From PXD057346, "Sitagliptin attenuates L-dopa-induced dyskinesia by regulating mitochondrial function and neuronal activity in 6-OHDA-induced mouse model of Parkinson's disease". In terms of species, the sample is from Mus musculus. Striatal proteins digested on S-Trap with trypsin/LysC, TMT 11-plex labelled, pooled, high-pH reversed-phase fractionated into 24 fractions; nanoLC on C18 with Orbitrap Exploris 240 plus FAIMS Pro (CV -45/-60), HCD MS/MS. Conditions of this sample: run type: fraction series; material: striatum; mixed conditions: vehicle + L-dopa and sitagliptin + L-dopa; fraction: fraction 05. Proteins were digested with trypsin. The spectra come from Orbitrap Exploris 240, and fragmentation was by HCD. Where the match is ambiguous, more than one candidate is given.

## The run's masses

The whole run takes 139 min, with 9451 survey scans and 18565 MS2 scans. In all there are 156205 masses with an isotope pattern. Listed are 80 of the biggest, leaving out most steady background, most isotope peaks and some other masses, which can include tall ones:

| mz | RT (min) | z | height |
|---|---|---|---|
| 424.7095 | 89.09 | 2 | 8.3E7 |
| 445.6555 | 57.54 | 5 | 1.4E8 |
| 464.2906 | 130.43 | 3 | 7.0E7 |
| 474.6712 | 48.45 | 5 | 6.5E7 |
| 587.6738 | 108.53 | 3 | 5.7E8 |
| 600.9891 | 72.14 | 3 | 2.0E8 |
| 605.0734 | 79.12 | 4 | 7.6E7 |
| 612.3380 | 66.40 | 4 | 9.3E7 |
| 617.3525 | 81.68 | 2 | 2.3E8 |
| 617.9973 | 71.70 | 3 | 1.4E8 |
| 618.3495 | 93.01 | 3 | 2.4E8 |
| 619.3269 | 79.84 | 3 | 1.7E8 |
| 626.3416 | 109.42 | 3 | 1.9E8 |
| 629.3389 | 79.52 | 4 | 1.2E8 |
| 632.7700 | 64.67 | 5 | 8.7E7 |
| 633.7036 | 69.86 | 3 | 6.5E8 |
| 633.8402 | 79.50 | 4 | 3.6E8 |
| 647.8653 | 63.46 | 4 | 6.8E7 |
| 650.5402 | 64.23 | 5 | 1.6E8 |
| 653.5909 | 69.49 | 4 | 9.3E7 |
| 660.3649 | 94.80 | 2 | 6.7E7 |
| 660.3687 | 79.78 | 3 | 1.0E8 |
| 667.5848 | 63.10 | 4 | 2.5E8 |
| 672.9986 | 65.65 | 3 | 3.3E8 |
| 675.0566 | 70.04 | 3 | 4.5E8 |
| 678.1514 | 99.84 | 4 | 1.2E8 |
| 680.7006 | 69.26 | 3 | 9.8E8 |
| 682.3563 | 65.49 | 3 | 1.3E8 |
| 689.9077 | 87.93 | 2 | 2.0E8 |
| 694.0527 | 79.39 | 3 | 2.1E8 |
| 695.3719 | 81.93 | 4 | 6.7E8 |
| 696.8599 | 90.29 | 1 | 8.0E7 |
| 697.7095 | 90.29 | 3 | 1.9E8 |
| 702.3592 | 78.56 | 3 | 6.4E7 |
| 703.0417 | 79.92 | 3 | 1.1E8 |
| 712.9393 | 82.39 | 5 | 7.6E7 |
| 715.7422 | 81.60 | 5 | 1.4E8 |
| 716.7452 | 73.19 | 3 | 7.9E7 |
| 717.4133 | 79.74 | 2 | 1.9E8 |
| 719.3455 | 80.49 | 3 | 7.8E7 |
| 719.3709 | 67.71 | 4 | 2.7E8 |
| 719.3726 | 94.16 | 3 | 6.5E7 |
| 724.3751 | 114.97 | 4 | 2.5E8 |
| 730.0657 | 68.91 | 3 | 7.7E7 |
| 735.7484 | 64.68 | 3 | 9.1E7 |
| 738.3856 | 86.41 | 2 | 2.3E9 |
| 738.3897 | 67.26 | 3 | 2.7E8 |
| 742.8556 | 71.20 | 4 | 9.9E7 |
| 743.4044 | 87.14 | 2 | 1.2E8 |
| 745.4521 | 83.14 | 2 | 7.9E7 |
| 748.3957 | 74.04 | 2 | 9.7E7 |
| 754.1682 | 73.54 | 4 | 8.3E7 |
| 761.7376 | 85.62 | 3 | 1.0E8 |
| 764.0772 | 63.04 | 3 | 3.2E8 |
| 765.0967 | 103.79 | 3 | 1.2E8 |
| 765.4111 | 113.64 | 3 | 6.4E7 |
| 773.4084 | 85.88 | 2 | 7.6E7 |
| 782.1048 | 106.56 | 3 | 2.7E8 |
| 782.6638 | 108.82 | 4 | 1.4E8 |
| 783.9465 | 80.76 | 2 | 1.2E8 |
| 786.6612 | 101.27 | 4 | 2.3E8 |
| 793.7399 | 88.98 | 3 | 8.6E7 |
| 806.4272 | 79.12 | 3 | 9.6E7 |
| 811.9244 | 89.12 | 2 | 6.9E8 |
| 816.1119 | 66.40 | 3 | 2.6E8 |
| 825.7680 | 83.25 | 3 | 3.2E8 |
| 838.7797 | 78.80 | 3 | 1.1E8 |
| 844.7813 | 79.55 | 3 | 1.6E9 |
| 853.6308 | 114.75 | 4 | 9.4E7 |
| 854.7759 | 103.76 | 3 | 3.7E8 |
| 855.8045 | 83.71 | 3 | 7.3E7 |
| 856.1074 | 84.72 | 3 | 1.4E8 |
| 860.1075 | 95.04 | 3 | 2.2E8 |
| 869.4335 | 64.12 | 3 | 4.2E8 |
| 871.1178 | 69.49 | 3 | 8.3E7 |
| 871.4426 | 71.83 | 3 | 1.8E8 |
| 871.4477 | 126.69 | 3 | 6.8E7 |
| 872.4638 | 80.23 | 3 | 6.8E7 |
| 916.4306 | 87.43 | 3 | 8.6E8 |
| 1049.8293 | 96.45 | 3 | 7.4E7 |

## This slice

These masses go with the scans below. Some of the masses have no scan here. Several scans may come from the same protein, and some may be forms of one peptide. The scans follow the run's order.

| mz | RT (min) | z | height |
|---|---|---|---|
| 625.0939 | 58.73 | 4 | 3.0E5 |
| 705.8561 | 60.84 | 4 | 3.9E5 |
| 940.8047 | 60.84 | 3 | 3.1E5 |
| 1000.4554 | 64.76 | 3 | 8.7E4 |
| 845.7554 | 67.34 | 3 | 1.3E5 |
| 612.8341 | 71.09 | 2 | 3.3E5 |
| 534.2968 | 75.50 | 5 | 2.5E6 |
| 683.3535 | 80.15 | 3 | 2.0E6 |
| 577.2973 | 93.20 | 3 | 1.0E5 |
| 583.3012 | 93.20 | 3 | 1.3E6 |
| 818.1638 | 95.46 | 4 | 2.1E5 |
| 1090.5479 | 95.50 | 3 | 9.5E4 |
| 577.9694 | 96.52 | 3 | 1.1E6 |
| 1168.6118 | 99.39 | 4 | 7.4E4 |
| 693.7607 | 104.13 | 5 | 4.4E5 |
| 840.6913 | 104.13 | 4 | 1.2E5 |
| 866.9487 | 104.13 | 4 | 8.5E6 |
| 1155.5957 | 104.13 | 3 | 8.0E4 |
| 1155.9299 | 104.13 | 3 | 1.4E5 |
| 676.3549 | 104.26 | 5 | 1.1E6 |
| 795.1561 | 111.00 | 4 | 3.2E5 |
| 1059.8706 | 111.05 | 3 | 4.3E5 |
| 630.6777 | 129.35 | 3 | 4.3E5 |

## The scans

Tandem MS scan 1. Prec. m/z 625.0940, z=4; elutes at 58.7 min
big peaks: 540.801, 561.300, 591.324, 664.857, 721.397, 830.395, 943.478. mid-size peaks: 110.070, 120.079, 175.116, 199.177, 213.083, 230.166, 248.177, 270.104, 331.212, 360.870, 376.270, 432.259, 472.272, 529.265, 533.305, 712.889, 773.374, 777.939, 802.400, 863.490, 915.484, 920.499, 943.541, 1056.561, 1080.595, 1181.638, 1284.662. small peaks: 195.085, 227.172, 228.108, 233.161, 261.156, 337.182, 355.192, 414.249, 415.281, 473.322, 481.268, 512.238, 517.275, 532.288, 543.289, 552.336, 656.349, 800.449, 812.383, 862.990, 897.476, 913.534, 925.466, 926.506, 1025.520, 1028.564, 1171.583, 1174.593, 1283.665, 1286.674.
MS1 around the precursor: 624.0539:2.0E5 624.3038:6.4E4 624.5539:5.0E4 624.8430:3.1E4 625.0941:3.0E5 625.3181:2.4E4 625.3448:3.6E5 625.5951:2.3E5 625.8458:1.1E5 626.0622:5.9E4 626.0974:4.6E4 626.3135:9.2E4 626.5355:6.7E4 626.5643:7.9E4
Putative peptide: [TMT6plex]-TTEPN[Deamidated]GLILFTHGK[TMT6plex]PQER
Reliability: 98%
Interpreted peaks: 110.070 -> H immonium, 120.079 -> F immonium, 175.116 -> y1, 195.085 -> HG internal, 199.177 -> LI-CO internal, 213.083 -> PN[Deamidated] internal, 227.172 -> LI internal, 230.166 -> whole tag, 233.161 -> LF-CO internal, 261.156 -> LF internal, 270.104 -> PN[Deamidated]G internal, 331.212 -> b1, 360.870 -> y7 3+, 414.249 -> b2-H2O, 415.281 -> GK[TMT6plex] internal, 432.259 -> b2, 472.272 -> y6 2+, 481.268 -> y10 3+, 512.238 -> y4-NH3, 517.275 -> y16 4+, 529.265 -> y4, 532.288 -> y7-NH3 2+, 533.305 -> a3, 540.801 -> y7 2+, 543.289 -> b3-H2O, 552.336 -> HGK[TMT6plex] internal, 561.300 -> b3, 591.324 -> y8 2+, 656.349 -> y9-NH3 2+, 664.857 -> y9 2+, 712.889 -> y10-NH3 2+, 721.397 -> y10 2+, 773.374 -> b5, 777.939 -> y11 2+, 802.400 -> a6, 812.383 -> b6-H2O, 830.395 -> b6, 862.990 -> y13 2+, 863.490 -> y13 2+ iso1, 915.484 -> a7, 920.499 -> y14 2+, 925.466 -> b7-H2O, 926.506 -> y6-NH3, 943.478 -> b7, 943.541 -> y6, 1028.564 -> a8, 1056.561 -> b8, 1080.595 -> y7, 1181.638 -> y8

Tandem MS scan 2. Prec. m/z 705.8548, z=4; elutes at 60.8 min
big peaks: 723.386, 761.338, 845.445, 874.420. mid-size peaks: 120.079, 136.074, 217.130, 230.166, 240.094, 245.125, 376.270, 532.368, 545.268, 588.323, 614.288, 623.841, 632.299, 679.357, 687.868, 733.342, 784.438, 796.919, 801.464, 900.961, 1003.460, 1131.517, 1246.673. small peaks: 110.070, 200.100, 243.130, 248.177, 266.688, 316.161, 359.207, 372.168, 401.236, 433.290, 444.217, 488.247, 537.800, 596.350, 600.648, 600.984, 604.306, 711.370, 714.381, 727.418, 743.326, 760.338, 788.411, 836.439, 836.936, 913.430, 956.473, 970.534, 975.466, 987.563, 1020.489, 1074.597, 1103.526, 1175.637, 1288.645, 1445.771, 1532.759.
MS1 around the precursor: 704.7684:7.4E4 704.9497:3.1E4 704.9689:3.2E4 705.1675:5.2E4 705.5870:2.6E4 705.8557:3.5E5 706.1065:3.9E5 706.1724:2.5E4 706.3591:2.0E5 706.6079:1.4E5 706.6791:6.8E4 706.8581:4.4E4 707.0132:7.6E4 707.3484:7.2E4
Putative peptide: [TMT6plex]-EEGSELEQPFAQATSSVGPDRK[TMT6plex]
Reliability: 99%
Interpreted peaks: 120.079 -> F immonium, 200.100 -> AQ internal, 217.130 -> PF-CO internal, 230.166 -> whole tag, 243.130 -> EL internal, 245.125 -> PF internal, 266.688 -> y2 2+, 316.161 -> PFA internal, 359.207 -> b1, 372.168 -> ELE internal, 376.270 -> y1, 401.236 -> y5 2+, 444.217 -> QPFA internal, 488.247 -> b2, 532.368 -> y2, 537.800 -> y8 2+, 545.268 -> b3, 588.323 -> y9 2+, 604.306 -> a4, 614.288 -> b4-H2O, 623.841 -> y10 2+, 632.299 -> b4, 679.357 -> y11-NH3 2+, 687.868 -> y11 2+, 714.381 -> y12-H2O 2+, 723.386 -> y12 2+, 727.418 -> y4-NH3, 733.342 -> a5, 743.326 -> b5-H2O, 761.338 -> b5, 784.438 -> y5-NH3, 788.411 -> y13-NH3 2+, 796.919 -> y13 2+, 801.464 -> y5, 836.439 -> y14-H2O 2+, 836.936 -> y14-NH3 2+, 845.445 -> y14 2+, 874.420 -> b6, 900.961 -> y15-NH3 2+, 970.534 -> y7-NH3, 975.466 -> a7, 987.563 -> y7, 1003.460 -> b7, 1074.597 -> y8, 1103.526 -> a8, 1131.517 -> b8, 1175.637 -> y9, 1246.673 -> y10, 1445.771 -> y12

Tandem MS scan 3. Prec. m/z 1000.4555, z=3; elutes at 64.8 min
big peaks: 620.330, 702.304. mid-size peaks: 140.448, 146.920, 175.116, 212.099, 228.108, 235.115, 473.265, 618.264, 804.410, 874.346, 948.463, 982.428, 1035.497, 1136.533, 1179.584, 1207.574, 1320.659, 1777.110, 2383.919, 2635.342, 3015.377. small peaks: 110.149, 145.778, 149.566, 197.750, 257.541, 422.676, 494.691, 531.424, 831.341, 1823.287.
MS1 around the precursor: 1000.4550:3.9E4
Putative peptide: [TMT6plex]-GWFPSGSSTALPAPNPHTM[Oxidation]DPGSGNDR as its M+1 isotope
Reliability: 85%
Interpreted peaks: 175.116 -> y1, 212.099 -> PN internal, 235.115 -> PH internal, 473.265 -> b2, 620.330 -> b3, 702.304 -> y7, 804.410 -> b5, 831.341 -> y16-NH3 2+, 948.463 -> b7, 982.428 -> y19 2+, 1035.497 -> b8, 1136.533 -> b9, 1179.584 -> a10, 1207.574 -> b10, 1320.659 -> b11

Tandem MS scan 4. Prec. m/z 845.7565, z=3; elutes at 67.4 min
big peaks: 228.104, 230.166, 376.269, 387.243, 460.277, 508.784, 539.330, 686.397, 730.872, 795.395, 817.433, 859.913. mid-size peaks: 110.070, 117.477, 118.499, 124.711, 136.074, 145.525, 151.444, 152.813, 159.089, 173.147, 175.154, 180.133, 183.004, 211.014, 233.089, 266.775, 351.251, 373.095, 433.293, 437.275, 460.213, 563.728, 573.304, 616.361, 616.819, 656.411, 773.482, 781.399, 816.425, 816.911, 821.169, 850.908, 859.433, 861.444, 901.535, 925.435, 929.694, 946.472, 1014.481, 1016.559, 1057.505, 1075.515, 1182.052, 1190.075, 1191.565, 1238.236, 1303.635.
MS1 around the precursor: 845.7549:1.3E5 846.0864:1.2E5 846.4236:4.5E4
Putative peptide: [TMT6plex]-AK[TMT6plex]DQN[Deamidated]ESLDEEMFYK[TMT6plex]
Reliability: 98%
Interpreted peaks: 136.074 -> Y immonium, 230.166 -> whole tag, 376.269 -> y1, 387.243 -> b3 2+, 508.784 -> b5 2+, 539.330 -> y2, 573.304 -> b6 2+, 616.819 -> b7 2+, 686.397 -> y3, 730.872 -> b9 2+, 773.482 -> b3, 795.395 -> b10 2+, 817.433 -> y4, 850.908 -> b11-H2O 2+, 859.913 -> b11 2+, 901.535 -> b4, 925.435 -> b12 2+, 946.472 -> y5, 1016.559 -> b5, 1057.505 -> y6-H2O, 1075.515 -> y6

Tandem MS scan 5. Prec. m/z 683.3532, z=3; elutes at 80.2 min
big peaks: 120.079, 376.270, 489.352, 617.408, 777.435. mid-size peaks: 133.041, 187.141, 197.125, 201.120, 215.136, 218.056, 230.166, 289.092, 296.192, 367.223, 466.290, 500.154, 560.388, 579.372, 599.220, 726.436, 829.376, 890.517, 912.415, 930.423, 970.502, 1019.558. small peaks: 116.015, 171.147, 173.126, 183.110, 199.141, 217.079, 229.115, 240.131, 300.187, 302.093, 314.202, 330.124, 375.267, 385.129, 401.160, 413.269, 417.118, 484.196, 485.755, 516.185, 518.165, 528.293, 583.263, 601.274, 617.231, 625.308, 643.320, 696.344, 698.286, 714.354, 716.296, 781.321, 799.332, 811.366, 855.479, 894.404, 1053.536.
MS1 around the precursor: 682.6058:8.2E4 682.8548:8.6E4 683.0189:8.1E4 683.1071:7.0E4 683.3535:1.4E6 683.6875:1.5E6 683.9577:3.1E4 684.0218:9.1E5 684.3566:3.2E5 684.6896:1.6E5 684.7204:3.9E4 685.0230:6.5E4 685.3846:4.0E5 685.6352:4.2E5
Putative peptide: ITVVDDADTVELC[Carbamidomethyl]GALK[TMT6plex]
Reliability: 99%
Interpreted peaks: 133.041 -> C(cam) immonium, 171.147 -> VV-CO internal, 173.126 -> TV-CO internal, 183.110 -> TV-H2O internal, 187.141 -> a2, 197.125 -> b2-H2O, 199.141 -> VV internal, 201.120 -> TV internal, 215.136 -> b2, 217.079 -> DT internal, 218.056 -> C[Carbamidomethyl]G internal, 229.115 -> VE internal, 230.166 -> whole tag, 289.092 -> C[Carbamidomethyl]GA internal, 296.192 -> b3-H2O, 300.187 -> TVV internal, 302.093 -> DDA internal, 314.202 -> b3, 330.124 -> VDD internal, 376.270 -> y1, 401.160 -> VDDA internal, 413.269 -> b4, 417.118 -> DDAD internal, 489.352 -> y2, 528.293 -> b5, 560.388 -> y3, 617.408 -> y4, 625.308 -> b6-H2O, 643.320 -> b6, 696.344 -> b7-H2O, 714.354 -> b7, 777.435 -> y5, 811.366 -> b8-H2O, 829.376 -> b8, 890.517 -> y6, 912.415 -> b9-H2O, 930.423 -> b9, 1019.558 -> y7

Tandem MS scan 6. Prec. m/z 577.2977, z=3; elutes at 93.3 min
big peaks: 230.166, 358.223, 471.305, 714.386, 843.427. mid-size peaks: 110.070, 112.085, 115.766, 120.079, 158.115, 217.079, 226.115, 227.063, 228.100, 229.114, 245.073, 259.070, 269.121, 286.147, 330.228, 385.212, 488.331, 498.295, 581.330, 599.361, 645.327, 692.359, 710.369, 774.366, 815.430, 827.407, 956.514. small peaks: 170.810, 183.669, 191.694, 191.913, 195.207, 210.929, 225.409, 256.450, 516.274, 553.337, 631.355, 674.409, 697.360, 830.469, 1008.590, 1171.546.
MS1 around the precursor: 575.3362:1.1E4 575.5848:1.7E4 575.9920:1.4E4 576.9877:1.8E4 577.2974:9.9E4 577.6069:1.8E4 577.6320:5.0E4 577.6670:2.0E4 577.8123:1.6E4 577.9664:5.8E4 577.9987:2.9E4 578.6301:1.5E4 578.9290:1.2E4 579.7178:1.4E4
Putative peptide: [TMT6plex]-QLQDELEM[Oxidation]LVE[Dehydrated]R
Reliability: 85%
Interpreted peaks: 112.085 -> R-NH3 immonium, 217.079 -> DE-CO internal, 227.063 -> DE-H2O internal, 230.166 -> whole tag, 245.073 -> DE internal, 269.121 -> y2-NH3, 286.147 -> y2, 330.228 -> a1, 358.223 -> b1, 385.212 -> y3, 471.305 -> b2, 498.295 -> y4, 581.330 -> y5-CH4SO, 599.361 -> b3, 645.327 -> y5, 697.360 -> b4-NH3, 710.369 -> y6-CH4SO, 714.386 -> b4, 774.366 -> y6, 815.430 -> a5, 843.427 -> b5, 956.514 -> b6

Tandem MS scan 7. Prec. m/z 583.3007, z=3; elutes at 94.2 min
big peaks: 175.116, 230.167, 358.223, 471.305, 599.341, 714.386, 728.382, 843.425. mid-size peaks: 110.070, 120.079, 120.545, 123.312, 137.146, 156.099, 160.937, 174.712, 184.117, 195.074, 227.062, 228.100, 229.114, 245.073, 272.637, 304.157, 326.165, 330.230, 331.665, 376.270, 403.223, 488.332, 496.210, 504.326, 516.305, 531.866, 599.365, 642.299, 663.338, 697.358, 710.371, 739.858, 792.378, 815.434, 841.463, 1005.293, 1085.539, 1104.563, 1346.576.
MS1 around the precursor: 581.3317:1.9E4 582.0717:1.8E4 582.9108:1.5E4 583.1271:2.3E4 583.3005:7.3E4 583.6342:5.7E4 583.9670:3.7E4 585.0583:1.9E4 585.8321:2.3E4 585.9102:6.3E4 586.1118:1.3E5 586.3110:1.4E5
Relative to scan 6, the neutral mass is about 18.01 Da heavier. The peaks in common include that scan's b1, b2, b3, b4 and b5. Shifted by that mass: that scan's y2 to 304.157, y3 to 403.223, y4 to 516.305, y5 to 663.338, y6 to 792.378.
Putative peptide: [TMT6plex]-QLQDELEM[Oxidation]LVER
Reliability: 99%
Interpreted peaks: 175.116 -> y1, 227.062 -> DE-H2O internal, 229.114 -> VE internal, 230.167 -> whole tag, 245.073 -> DE internal, 304.157 -> y2, 330.230 -> a1, 358.223 -> b1, 403.223 -> y3, 471.305 -> b2, 516.305 -> y4, 599.341 -> y5-CH4SO, 599.365 -> b3, 663.338 -> y5, 697.358 -> b4-NH3, 714.386 -> b4, 728.382 -> y6-CH4SO, 792.378 -> y6, 815.434 -> a5, 841.463 -> y7-CH4SO, 843.425 -> b5, 1085.539 -> b7

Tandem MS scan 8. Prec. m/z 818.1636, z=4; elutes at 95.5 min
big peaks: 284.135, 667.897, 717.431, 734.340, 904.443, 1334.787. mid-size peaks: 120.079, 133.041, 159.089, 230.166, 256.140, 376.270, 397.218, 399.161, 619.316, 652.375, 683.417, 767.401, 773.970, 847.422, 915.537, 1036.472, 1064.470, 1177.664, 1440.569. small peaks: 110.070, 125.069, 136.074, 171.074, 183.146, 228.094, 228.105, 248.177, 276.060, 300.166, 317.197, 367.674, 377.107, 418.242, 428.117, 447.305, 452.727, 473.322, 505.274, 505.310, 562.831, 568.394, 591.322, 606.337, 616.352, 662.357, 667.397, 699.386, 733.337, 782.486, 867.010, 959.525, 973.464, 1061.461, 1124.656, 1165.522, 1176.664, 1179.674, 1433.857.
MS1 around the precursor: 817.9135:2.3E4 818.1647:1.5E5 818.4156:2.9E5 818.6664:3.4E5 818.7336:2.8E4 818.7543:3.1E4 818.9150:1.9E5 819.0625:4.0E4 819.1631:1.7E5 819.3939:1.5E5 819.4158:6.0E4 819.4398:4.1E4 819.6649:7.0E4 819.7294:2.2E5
Putative peptide: [TMT6plex]-STSNDLGC[Carbamidomethyl]TC[Carbamidomethyl]DPWIVPIK[TMT6plex]DFEK[TMT6plex]
Reliability: 99%
Interpreted peaks: 120.079 -> F immonium, 133.041 -> C(cam) immonium, 159.089 -> W immonium, 230.166 -> whole tag, 256.140 -> PW-CO internal, 276.060 -> C[Carbamidomethyl]D internal, 284.135 -> PW internal, 300.166 -> WI internal, 317.197 -> b1, 376.270 -> y1, 377.107 -> TC[Carbamidomethyl]D internal, 397.218 -> PWI internal, 399.161 -> DPW internal, 418.242 -> b2, 505.274 -> b3, 505.310 -> y2, 562.831 -> y5 2+, 568.394 -> PIK[TMT6plex] internal, 591.322 -> a4, 619.316 -> b4, 652.375 -> y3, 667.897 -> y7 2+, 683.417 -> PIK[TMT6plex]D internal, 717.431 -> y8 2+, 734.340 -> b5, 767.401 -> y4, 773.970 -> y9 2+, 847.422 -> b6, 867.010 -> y10 2+, 904.443 -> b7, 915.537 -> y11 2+, 959.525 -> PIK[TMT6plex]DFE internal, 1036.472 -> a8, 1064.470 -> b8, 1124.656 -> y5, 1165.522 -> b9, 1334.787 -> y7, 1433.857 -> y8, 1440.569 -> b11

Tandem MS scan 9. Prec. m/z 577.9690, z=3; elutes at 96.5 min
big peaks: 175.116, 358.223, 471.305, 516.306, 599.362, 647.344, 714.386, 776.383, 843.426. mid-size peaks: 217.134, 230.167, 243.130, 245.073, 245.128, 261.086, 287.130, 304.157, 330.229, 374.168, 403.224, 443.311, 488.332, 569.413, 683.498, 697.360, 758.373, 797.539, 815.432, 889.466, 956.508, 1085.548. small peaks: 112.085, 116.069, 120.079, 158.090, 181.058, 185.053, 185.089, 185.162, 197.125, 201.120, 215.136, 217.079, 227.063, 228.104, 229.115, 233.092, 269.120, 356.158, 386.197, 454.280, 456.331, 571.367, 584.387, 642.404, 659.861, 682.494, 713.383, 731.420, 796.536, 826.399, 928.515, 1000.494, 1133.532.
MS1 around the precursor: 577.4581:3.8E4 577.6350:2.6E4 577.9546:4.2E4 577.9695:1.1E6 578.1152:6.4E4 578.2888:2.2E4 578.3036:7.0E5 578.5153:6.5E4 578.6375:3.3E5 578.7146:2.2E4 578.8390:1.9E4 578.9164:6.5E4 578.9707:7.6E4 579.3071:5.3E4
Relative to scan 7, this peptide measures about 16.00 Da lighter. Shared peaks include scan 7's b3, b4, b5, b7, y1, y2, y3 and y4. Shifted by that mass: scan 7's y5 to 647.344, y6 to 776.383.
Putative peptide: [TMT6plex]-QLQDELEMLVER
Reliability: 99%
Interpreted peaks: 112.085 -> R-NH3 immonium, 158.090 -> y1-NH3, 175.116 -> y1, 201.120 -> VE-CO internal, 215.136 -> EL-CO internal, 217.079 -> DE-CO internal, 217.134 -> ML-CO internal, 227.063 -> DE-H2O internal, 229.115 -> VE internal, 230.167 -> whole tag, 233.092 -> EM-CO internal, 243.130 -> EL internal, 245.073 -> DE internal, 245.128 -> ML internal, 261.086 -> EM internal, 287.130 -> y2-NH3, 304.157 -> y2, 330.229 -> a1, 356.158 -> LEM-H2O internal, 358.223 -> b1, 374.168 -> LEM internal, 386.197 -> y3-NH3, 403.224 -> y3, 443.311 -> a2, 454.280 -> b2-NH3, 471.305 -> b2, 516.306 -> y4, 571.367 -> a3, 599.362 -> b3, 647.344 -> y5, 697.360 -> b4-NH3, 714.386 -> b4, 758.373 -> y6-H2O, 776.383 -> y6, 815.432 -> a5, 826.399 -> b5-NH3, 843.426 -> b5, 889.466 -> y7, 928.515 -> a6, 956.508 -> b6, 1000.494 -> y8-H2O, 1085.548 -> b7, 1133.532 -> y9

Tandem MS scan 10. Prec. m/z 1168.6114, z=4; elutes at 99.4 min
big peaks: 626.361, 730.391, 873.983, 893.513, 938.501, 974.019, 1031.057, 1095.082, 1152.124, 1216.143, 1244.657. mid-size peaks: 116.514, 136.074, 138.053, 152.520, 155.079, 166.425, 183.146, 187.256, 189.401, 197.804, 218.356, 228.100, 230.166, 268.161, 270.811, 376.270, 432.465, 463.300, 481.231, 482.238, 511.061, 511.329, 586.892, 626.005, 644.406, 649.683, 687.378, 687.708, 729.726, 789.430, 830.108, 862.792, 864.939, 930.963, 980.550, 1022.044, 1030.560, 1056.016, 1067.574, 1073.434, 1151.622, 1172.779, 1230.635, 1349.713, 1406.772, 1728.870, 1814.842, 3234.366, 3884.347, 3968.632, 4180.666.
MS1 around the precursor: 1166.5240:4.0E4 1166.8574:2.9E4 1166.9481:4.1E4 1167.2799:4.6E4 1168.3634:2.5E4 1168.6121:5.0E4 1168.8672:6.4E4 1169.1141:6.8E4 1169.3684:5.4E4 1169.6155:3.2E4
Putative peptide: [TMT6plex]-K[TMT6plex]K[TMT6plex]LDDQSEDEALELEGPLIMPGSGSIYSSPGLYSK[TMT6plex] as its M+1 isotope
Reliability: 99%
Interpreted peaks: 136.074 -> Y immonium, 155.079 -> GP internal, 230.166 -> whole tag, 268.161 -> GPL internal, 376.270 -> y1, 463.300 -> y2, 586.892 -> b4 2+, 626.005 -> b10 3+, 626.361 -> y3, 644.406 -> b5 2+, 649.683 -> b11 3+, 687.378 -> b12 3+, 687.708 -> b12 3+ iso1, 730.391 -> b13 3+, 830.108 -> b16 3+, 864.939 -> y15 2+, 873.983 -> b9 2+, 893.513 -> y6, 938.501 -> b10 2+, 974.019 -> b11 2+, 980.550 -> y7, 1022.044 -> b12-NH3 2+, 1030.560 -> b12 2+, 1031.057 -> b12 2+ iso1, 1067.574 -> y8, 1095.082 -> b13 2+, 1151.622 -> b14 2+, 1152.124 -> b14 2+ iso1, 1172.779 -> b4, 1216.143 -> b15 2+, 1230.635 -> y9, 1244.657 -> b16 2+, 1349.713 -> b18 2+, 1728.870 -> y15

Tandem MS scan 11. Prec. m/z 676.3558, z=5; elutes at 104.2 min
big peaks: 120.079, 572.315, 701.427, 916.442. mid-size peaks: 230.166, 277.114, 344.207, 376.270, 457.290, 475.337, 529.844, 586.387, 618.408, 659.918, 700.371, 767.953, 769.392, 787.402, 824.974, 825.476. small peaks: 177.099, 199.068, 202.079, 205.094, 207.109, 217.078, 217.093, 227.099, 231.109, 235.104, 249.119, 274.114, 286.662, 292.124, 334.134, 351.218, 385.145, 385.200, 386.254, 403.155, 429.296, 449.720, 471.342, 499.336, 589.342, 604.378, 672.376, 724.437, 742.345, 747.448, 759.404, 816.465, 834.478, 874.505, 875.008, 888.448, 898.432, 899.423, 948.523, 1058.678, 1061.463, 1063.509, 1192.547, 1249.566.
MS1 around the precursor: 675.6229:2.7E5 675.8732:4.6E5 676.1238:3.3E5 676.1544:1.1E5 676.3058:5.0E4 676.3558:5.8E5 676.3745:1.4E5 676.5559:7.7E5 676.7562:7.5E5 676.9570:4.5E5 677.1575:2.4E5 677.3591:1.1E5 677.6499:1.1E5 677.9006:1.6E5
Putative peptide: [TMT6plex]-NIDQSEFEGFSFVNSEFLK[TMT6plex]PEVK[TMT6plex]
Reliability: 99%
Interpreted peaks: 120.079 -> F immonium, 177.099 -> GF-CO internal, 199.068 -> SE-H2O internal, 202.079 -> NS internal, 205.094 -> GF internal, 207.109 -> FS-CO internal, 217.078 -> SE internal, 217.093 -> FS-H2O internal, 227.099 -> PE internal, 230.166 -> whole tag, 235.104 -> FS internal, 249.119 -> EF-CO internal, 274.114 -> GFS-H2O internal, 277.114 -> EF internal, 292.124 -> GFS internal, 334.134 -> FEG internal, 344.207 -> b1, 351.218 -> y4 2+, 376.270 -> y1, 429.296 -> a2, 457.290 -> b2, 471.342 -> LK[TMT6plex] internal, 475.337 -> y2, 529.844 -> y5 2+, 572.315 -> b3, 586.387 -> y6 2+, 604.378 -> y3, 618.408 -> FLK[TMT6plex] internal, 659.918 -> y7 2+, 672.376 -> a4, 700.371 -> b4, 701.427 -> y4, 724.437 -> y8 2+, 747.448 -> EFLK[TMT6plex] internal, 759.404 -> a5, 767.953 -> y9 2+, 769.392 -> b5-H2O, 787.402 -> b5, 816.465 -> y10-NH3 2+, 824.974 -> y10 2+, 825.476 -> y10 2+ iso1, 874.505 -> y11 2+, 875.008 -> y11 2+ iso1, 888.448 -> a6, 898.432 -> b6-H2O, 899.423 -> b6-NH3, 916.442 -> b6, 1058.678 -> y5, 1063.509 -> b7, 1192.547 -> b8, 1249.566 -> b9

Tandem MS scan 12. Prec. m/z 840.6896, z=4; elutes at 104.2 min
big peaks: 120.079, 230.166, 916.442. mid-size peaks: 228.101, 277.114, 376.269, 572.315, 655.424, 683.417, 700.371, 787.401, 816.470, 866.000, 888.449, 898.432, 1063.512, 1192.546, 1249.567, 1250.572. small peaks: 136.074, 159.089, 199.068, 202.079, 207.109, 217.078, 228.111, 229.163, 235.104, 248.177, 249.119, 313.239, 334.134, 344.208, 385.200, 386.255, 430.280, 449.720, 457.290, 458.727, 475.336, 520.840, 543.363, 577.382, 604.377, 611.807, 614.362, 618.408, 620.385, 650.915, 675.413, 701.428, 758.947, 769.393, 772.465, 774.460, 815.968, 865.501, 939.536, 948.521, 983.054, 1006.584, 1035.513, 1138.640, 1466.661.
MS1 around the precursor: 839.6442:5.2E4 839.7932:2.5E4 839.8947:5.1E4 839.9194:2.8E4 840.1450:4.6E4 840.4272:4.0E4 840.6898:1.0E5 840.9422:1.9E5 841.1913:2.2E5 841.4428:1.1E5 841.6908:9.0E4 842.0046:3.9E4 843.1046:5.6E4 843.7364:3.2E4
Putative peptide: no reliable match

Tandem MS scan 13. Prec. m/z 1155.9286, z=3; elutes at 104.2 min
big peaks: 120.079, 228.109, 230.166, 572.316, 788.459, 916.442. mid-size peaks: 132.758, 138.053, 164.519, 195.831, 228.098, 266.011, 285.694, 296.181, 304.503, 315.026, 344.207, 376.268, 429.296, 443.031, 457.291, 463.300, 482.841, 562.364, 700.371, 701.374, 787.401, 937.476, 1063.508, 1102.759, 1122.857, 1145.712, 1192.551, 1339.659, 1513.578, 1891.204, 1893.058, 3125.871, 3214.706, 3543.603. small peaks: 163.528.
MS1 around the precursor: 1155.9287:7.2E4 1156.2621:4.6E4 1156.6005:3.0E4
Putative peptide: [TMT6plex]-NIDQSEFEGFSFVNSEFLK[TMT6plex]PEVK[TMT6plex]S as its M+1 isotope
Reliability: 80%
Competing matches: [TMT6plex]-NIDQSEFEGFSFVN[Deamidated]SEFLK[TMT6plex]PEVK[TMT6plex]S (10%)
A deamidated peptide is hard to tell from a heavier isotope of the unmodified one.
Interpreted peaks, assuming the first: 120.079 -> F immonium, 230.166 -> whole tag, 344.207 -> b1, 429.296 -> a2, 457.291 -> b2, 463.300 -> y2, 562.364 -> y3, 572.316 -> b3, 700.371 -> b4, 701.374 -> b4 iso1, 787.401 -> b5, 788.459 -> y5, 916.442 -> b6, 1063.508 -> b7, 1145.712 -> y6, 1192.551 -> b8

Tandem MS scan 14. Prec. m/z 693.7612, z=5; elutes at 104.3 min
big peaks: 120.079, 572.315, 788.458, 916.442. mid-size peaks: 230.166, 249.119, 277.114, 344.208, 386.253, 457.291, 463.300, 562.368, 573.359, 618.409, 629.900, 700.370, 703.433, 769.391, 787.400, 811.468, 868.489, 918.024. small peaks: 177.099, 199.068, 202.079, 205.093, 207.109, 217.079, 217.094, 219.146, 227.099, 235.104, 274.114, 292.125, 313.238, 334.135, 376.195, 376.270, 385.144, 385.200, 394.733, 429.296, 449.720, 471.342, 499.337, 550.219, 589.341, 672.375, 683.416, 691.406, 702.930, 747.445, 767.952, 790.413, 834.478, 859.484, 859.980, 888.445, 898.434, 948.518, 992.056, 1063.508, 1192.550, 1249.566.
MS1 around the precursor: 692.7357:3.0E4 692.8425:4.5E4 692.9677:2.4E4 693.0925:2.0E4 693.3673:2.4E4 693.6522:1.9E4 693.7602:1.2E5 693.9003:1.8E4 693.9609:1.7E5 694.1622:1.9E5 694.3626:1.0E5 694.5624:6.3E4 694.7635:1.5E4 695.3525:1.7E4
Relative to scan 11, the neutral mass is about 87.03 Da heavier. Recurring here: that scan's b2, b3, b4, b5, b6, b7, b8 and b9. Shifted by that mass, divided by the ion's charge: that scan's y1 to 463.300 (y2 here), y2 to 562.368 (y3 here), y3 to 691.406 (y4 here), y4 to 788.458 (y5 here), y4 2+ to 394.733 (y5 2+ here).
Putative peptide: [TMT6plex]-NIDQSEFEGFSFVNSEFLK[TMT6plex]PEVK[TMT6plex]S
Reliability: 99%
Interpreted peaks: 120.079 -> F immonium, 177.099 -> GF-CO internal, 199.068 -> SE-H2O internal, 202.079 -> NS internal, 205.093 -> GF internal, 207.109 -> FS-CO internal, 217.079 -> SE internal, 217.094 -> FS-H2O internal, 227.099 -> PE internal, 230.166 -> whole tag, 235.104 -> FS internal, 249.119 -> EF-CO internal, 274.114 -> GFS-H2O internal, 277.114 -> EF internal, 292.125 -> GFS internal, 334.135 -> FEG internal, 344.208 -> b1, 394.733 -> y5 2+, 429.296 -> a2, 457.291 -> b2, 463.300 -> y2, 471.342 -> LK[TMT6plex] internal, 562.368 -> y3, 572.315 -> b3, 573.359 -> y6 2+, 618.409 -> FLK[TMT6plex] internal, 629.900 -> y7 2+, 672.375 -> a4, 683.416 -> K[TMT6plex]PEV internal, 691.406 -> y4, 700.370 -> b4, 703.433 -> y8 2+, 747.445 -> EFLK[TMT6plex] internal, 767.952 -> y9 2+, 769.391 -> b5-H2O, 787.400 -> b5, 788.458 -> y5, 811.468 -> y10 2+, 859.484 -> y11-H2O 2+, 859.980 -> y11-NH3 2+, 868.489 -> y11 2+, 888.445 -> a6, 898.434 -> b6-H2O, 916.442 -> b6, 918.024 -> y12 2+, 1063.508 -> b7, 1192.550 -> b8, 1249.566 -> b9

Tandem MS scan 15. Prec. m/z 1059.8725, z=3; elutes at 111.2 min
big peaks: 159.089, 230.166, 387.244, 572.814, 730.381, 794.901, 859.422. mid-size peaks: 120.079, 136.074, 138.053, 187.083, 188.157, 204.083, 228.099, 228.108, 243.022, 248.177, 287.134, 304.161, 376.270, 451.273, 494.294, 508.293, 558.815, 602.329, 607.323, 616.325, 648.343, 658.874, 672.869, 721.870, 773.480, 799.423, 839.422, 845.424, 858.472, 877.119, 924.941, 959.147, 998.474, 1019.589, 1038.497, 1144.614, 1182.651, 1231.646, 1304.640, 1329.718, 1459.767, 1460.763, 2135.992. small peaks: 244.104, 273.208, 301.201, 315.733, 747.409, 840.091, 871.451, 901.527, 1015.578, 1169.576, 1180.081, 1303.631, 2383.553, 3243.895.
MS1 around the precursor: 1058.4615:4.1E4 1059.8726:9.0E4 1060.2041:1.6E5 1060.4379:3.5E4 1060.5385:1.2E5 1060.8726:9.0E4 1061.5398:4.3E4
Relative to scan 4, this peptide measures about 642.35 Da heavier. The peaks in common include that scan's b3, b3 2+ and b4.
Putative peptide: [TMT6plex]-AK[TMT6plex]DQNESLDEEMFYK[TMT6plex]LTSGWV
Reliability: 99%
Interpreted peaks: 120.079 -> F immonium, 136.074 -> Y immonium, 159.089 -> W immonium, 230.166 -> whole tag, 244.104 -> GW internal, 273.208 -> a1, 301.201 -> b1, 304.161 -> y2, 387.244 -> b3 2+, 451.273 -> b4 2+, 508.293 -> b5 2+, 572.814 -> b6 2+, 607.323 -> b7-H2O 2+, 616.325 -> b7 2+, 672.869 -> b8 2+, 721.870 -> b9-NH3 2+, 730.381 -> b9 2+, 773.480 -> b3, 794.901 -> b10 2+, 799.423 -> MFYK[TMT6plex] internal, 859.422 -> b11 2+, 901.527 -> b4, 924.941 -> b12 2+, 998.474 -> b13 2+, 1015.578 -> b5, 1019.589 -> y7, 1144.614 -> b6, 1182.651 -> y8, 1231.646 -> b7, 1329.718 -> y9, 1459.767 -> b9, 1460.763 -> y10

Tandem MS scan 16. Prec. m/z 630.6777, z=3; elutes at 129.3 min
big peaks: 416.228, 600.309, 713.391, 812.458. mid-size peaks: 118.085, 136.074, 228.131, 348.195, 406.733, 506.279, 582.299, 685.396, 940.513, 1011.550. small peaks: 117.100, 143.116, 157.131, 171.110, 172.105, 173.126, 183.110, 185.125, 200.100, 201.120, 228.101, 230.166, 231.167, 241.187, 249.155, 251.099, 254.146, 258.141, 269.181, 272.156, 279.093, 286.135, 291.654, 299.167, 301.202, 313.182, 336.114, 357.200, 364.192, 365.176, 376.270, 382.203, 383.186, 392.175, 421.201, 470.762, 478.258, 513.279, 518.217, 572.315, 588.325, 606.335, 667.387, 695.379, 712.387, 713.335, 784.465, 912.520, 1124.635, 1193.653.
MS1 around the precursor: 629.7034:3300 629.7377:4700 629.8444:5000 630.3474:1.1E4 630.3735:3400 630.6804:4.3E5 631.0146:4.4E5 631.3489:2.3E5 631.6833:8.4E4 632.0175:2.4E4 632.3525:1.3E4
Putative peptide: [TMT6plex]-ADPSIVQALSLYDGLV
Reliability: 99%
Interpreted peaks: 118.085 -> y1, 136.074 -> Y immonium, 143.116 -> GL-CO internal, 157.131 -> AL-CO internal, 171.110 -> GL internal, 172.105 -> QA-CO internal, 173.126 -> SI-CO internal, 183.110 -> SI-H2O internal, 185.125 -> AL internal, 200.100 -> QA internal, 201.120 -> SI internal, 228.131 -> VQ internal, 230.166 -> whole tag, 231.167 -> y2, 251.099 -> YD-CO internal, 254.146 -> ALS-H2O internal, 272.156 -> ALS internal, 279.093 -> YD internal, 286.135 -> DGL internal, 299.167 -> VQA internal, 301.202 -> b1, 313.182 -> QAL internal, 336.114 -> YDG internal, 392.175 -> LYD internal, 416.228 -> b2, 513.279 -> b3, 572.315 -> a4, 582.299 -> b4-H2O, 600.309 -> b4, 685.396 -> a5, 695.379 -> b5-H2O, 713.391 -> b5, 784.465 -> a6, 812.458 -> b6, 912.520 -> a7, 940.513 -> b7, 1011.550 -> b8, 1124.635 -> b9, 1193.653 -> b10-H2O

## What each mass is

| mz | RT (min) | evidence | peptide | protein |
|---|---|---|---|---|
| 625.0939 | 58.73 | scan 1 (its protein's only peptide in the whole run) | [TMT6plex]-TTEPN[Deamidated]GLILFTHGK[TMT6plex]PQER | Nrxn3 (rests on one peptide) |
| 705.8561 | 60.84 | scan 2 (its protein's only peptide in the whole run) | [TMT6plex]-EEGSELEQPFAQATSSVGPDRK[TMT6plex] | Safb2 (or a close relative) (rests on one peptide) |
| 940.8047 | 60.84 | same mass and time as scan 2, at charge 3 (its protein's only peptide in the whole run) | [TMT6plex]-EEGSELEQPFAQATSSVGPDRK[TMT6plex] | Safb2 (or a close relative) (rests on one peptide) |
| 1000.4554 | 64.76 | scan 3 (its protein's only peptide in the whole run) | [TMT6plex]-GWFPSGSSTALPAPNPHTM[Oxidation]DPGSGNDR as its M+1 isotope | P33monox (rests on one peptide) |
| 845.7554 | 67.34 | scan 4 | [TMT6plex]-AK[TMT6plex]DQN[Deamidated]ESLDEEMFYK[TMT6plex] | Fermt2 |
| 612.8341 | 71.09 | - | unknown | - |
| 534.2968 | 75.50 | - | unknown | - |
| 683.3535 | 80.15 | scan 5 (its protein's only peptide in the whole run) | ITVVDDADTVELC[Carbamidomethyl]GALK[TMT6plex] | Gpd1l (rests on one peptide) |
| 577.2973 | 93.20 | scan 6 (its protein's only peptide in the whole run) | [TMT6plex]-QLQDELEM[Oxidation]LVE[Dehydrated]R | Psmd2 (rests on one peptide) |
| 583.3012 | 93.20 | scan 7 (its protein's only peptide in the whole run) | [TMT6plex]-QLQDELEM[Oxidation]LVER | Psmd2 (rests on one peptide) |
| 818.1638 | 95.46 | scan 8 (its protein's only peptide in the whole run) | [TMT6plex]-STSNDLGC[Carbamidomethyl]TC[Carbamidomethyl]DPWIVPIK[TMT6plex]DFEK[TMT6plex] | Enpp1 (rests on one peptide) |
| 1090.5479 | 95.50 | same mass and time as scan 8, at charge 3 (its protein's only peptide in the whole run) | [TMT6plex]-STSNDLGC[Carbamidomethyl]TC[Carbamidomethyl]DPWIVPIK[TMT6plex]DFEK[TMT6plex] | Enpp1 (rests on one peptide) |
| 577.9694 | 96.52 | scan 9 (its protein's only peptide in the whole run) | [TMT6plex]-QLQDELEMLVER | Psmd2 (rests on one peptide) |
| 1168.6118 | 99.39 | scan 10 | [TMT6plex]-K[TMT6plex]K[TMT6plex]LDDQSEDEALELEGPLIMPGSGSIYSSPGLYSK[TMT6plex] as its M+1 isotope | Fermt2 |
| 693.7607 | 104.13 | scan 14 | [TMT6plex]-NIDQSEFEGFSFVNSEFLK[TMT6plex]PEVK[TMT6plex]S | Prkcb |
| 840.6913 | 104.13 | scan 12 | unknown | - |
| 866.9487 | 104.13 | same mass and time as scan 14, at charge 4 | [TMT6plex]-NIDQSEFEGFSFVNSEFLK[TMT6plex]PEVK[TMT6plex]S | Prkcb |
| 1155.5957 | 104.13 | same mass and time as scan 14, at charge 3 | [TMT6plex]-NIDQSEFEGFSFVNSEFLK[TMT6plex]PEVK[TMT6plex]S | Prkcb |
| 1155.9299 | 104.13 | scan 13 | [TMT6plex]-NIDQSEFEGFSFVNSEFLK[TMT6plex]PEVK[TMT6plex]S as its M+1 isotope (uncertain) | Prkcb |
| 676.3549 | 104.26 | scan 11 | [TMT6plex]-NIDQSEFEGFSFVNSEFLK[TMT6plex]PEVK[TMT6plex] | Prkcb |
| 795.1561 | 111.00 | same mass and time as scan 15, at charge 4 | [TMT6plex]-AK[TMT6plex]DQNESLDEEMFYK[TMT6plex]LTSGWV | Fermt2 |
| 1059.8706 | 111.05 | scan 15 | [TMT6plex]-AK[TMT6plex]DQNESLDEEMFYK[TMT6plex]LTSGWV | Fermt2 |
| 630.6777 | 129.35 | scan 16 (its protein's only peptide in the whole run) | [TMT6plex]-ADPSIVQALSLYDGLV | Ncs1 (rests on one peptide) |

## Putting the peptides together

- Scans 4, 10 and 15: 3 peptides of Fermitin family homolog 2 (Fermt2, Q8CIB5). These scans cover residues 153-187 and 660-680 of its 680 residues.
- Scans 11, 13 and 14: 2 peptides of Isoform Beta-II of Protein kinase C beta type (Prkcb, P68404-2). These scans cover residues 650-673 of its 673 residues.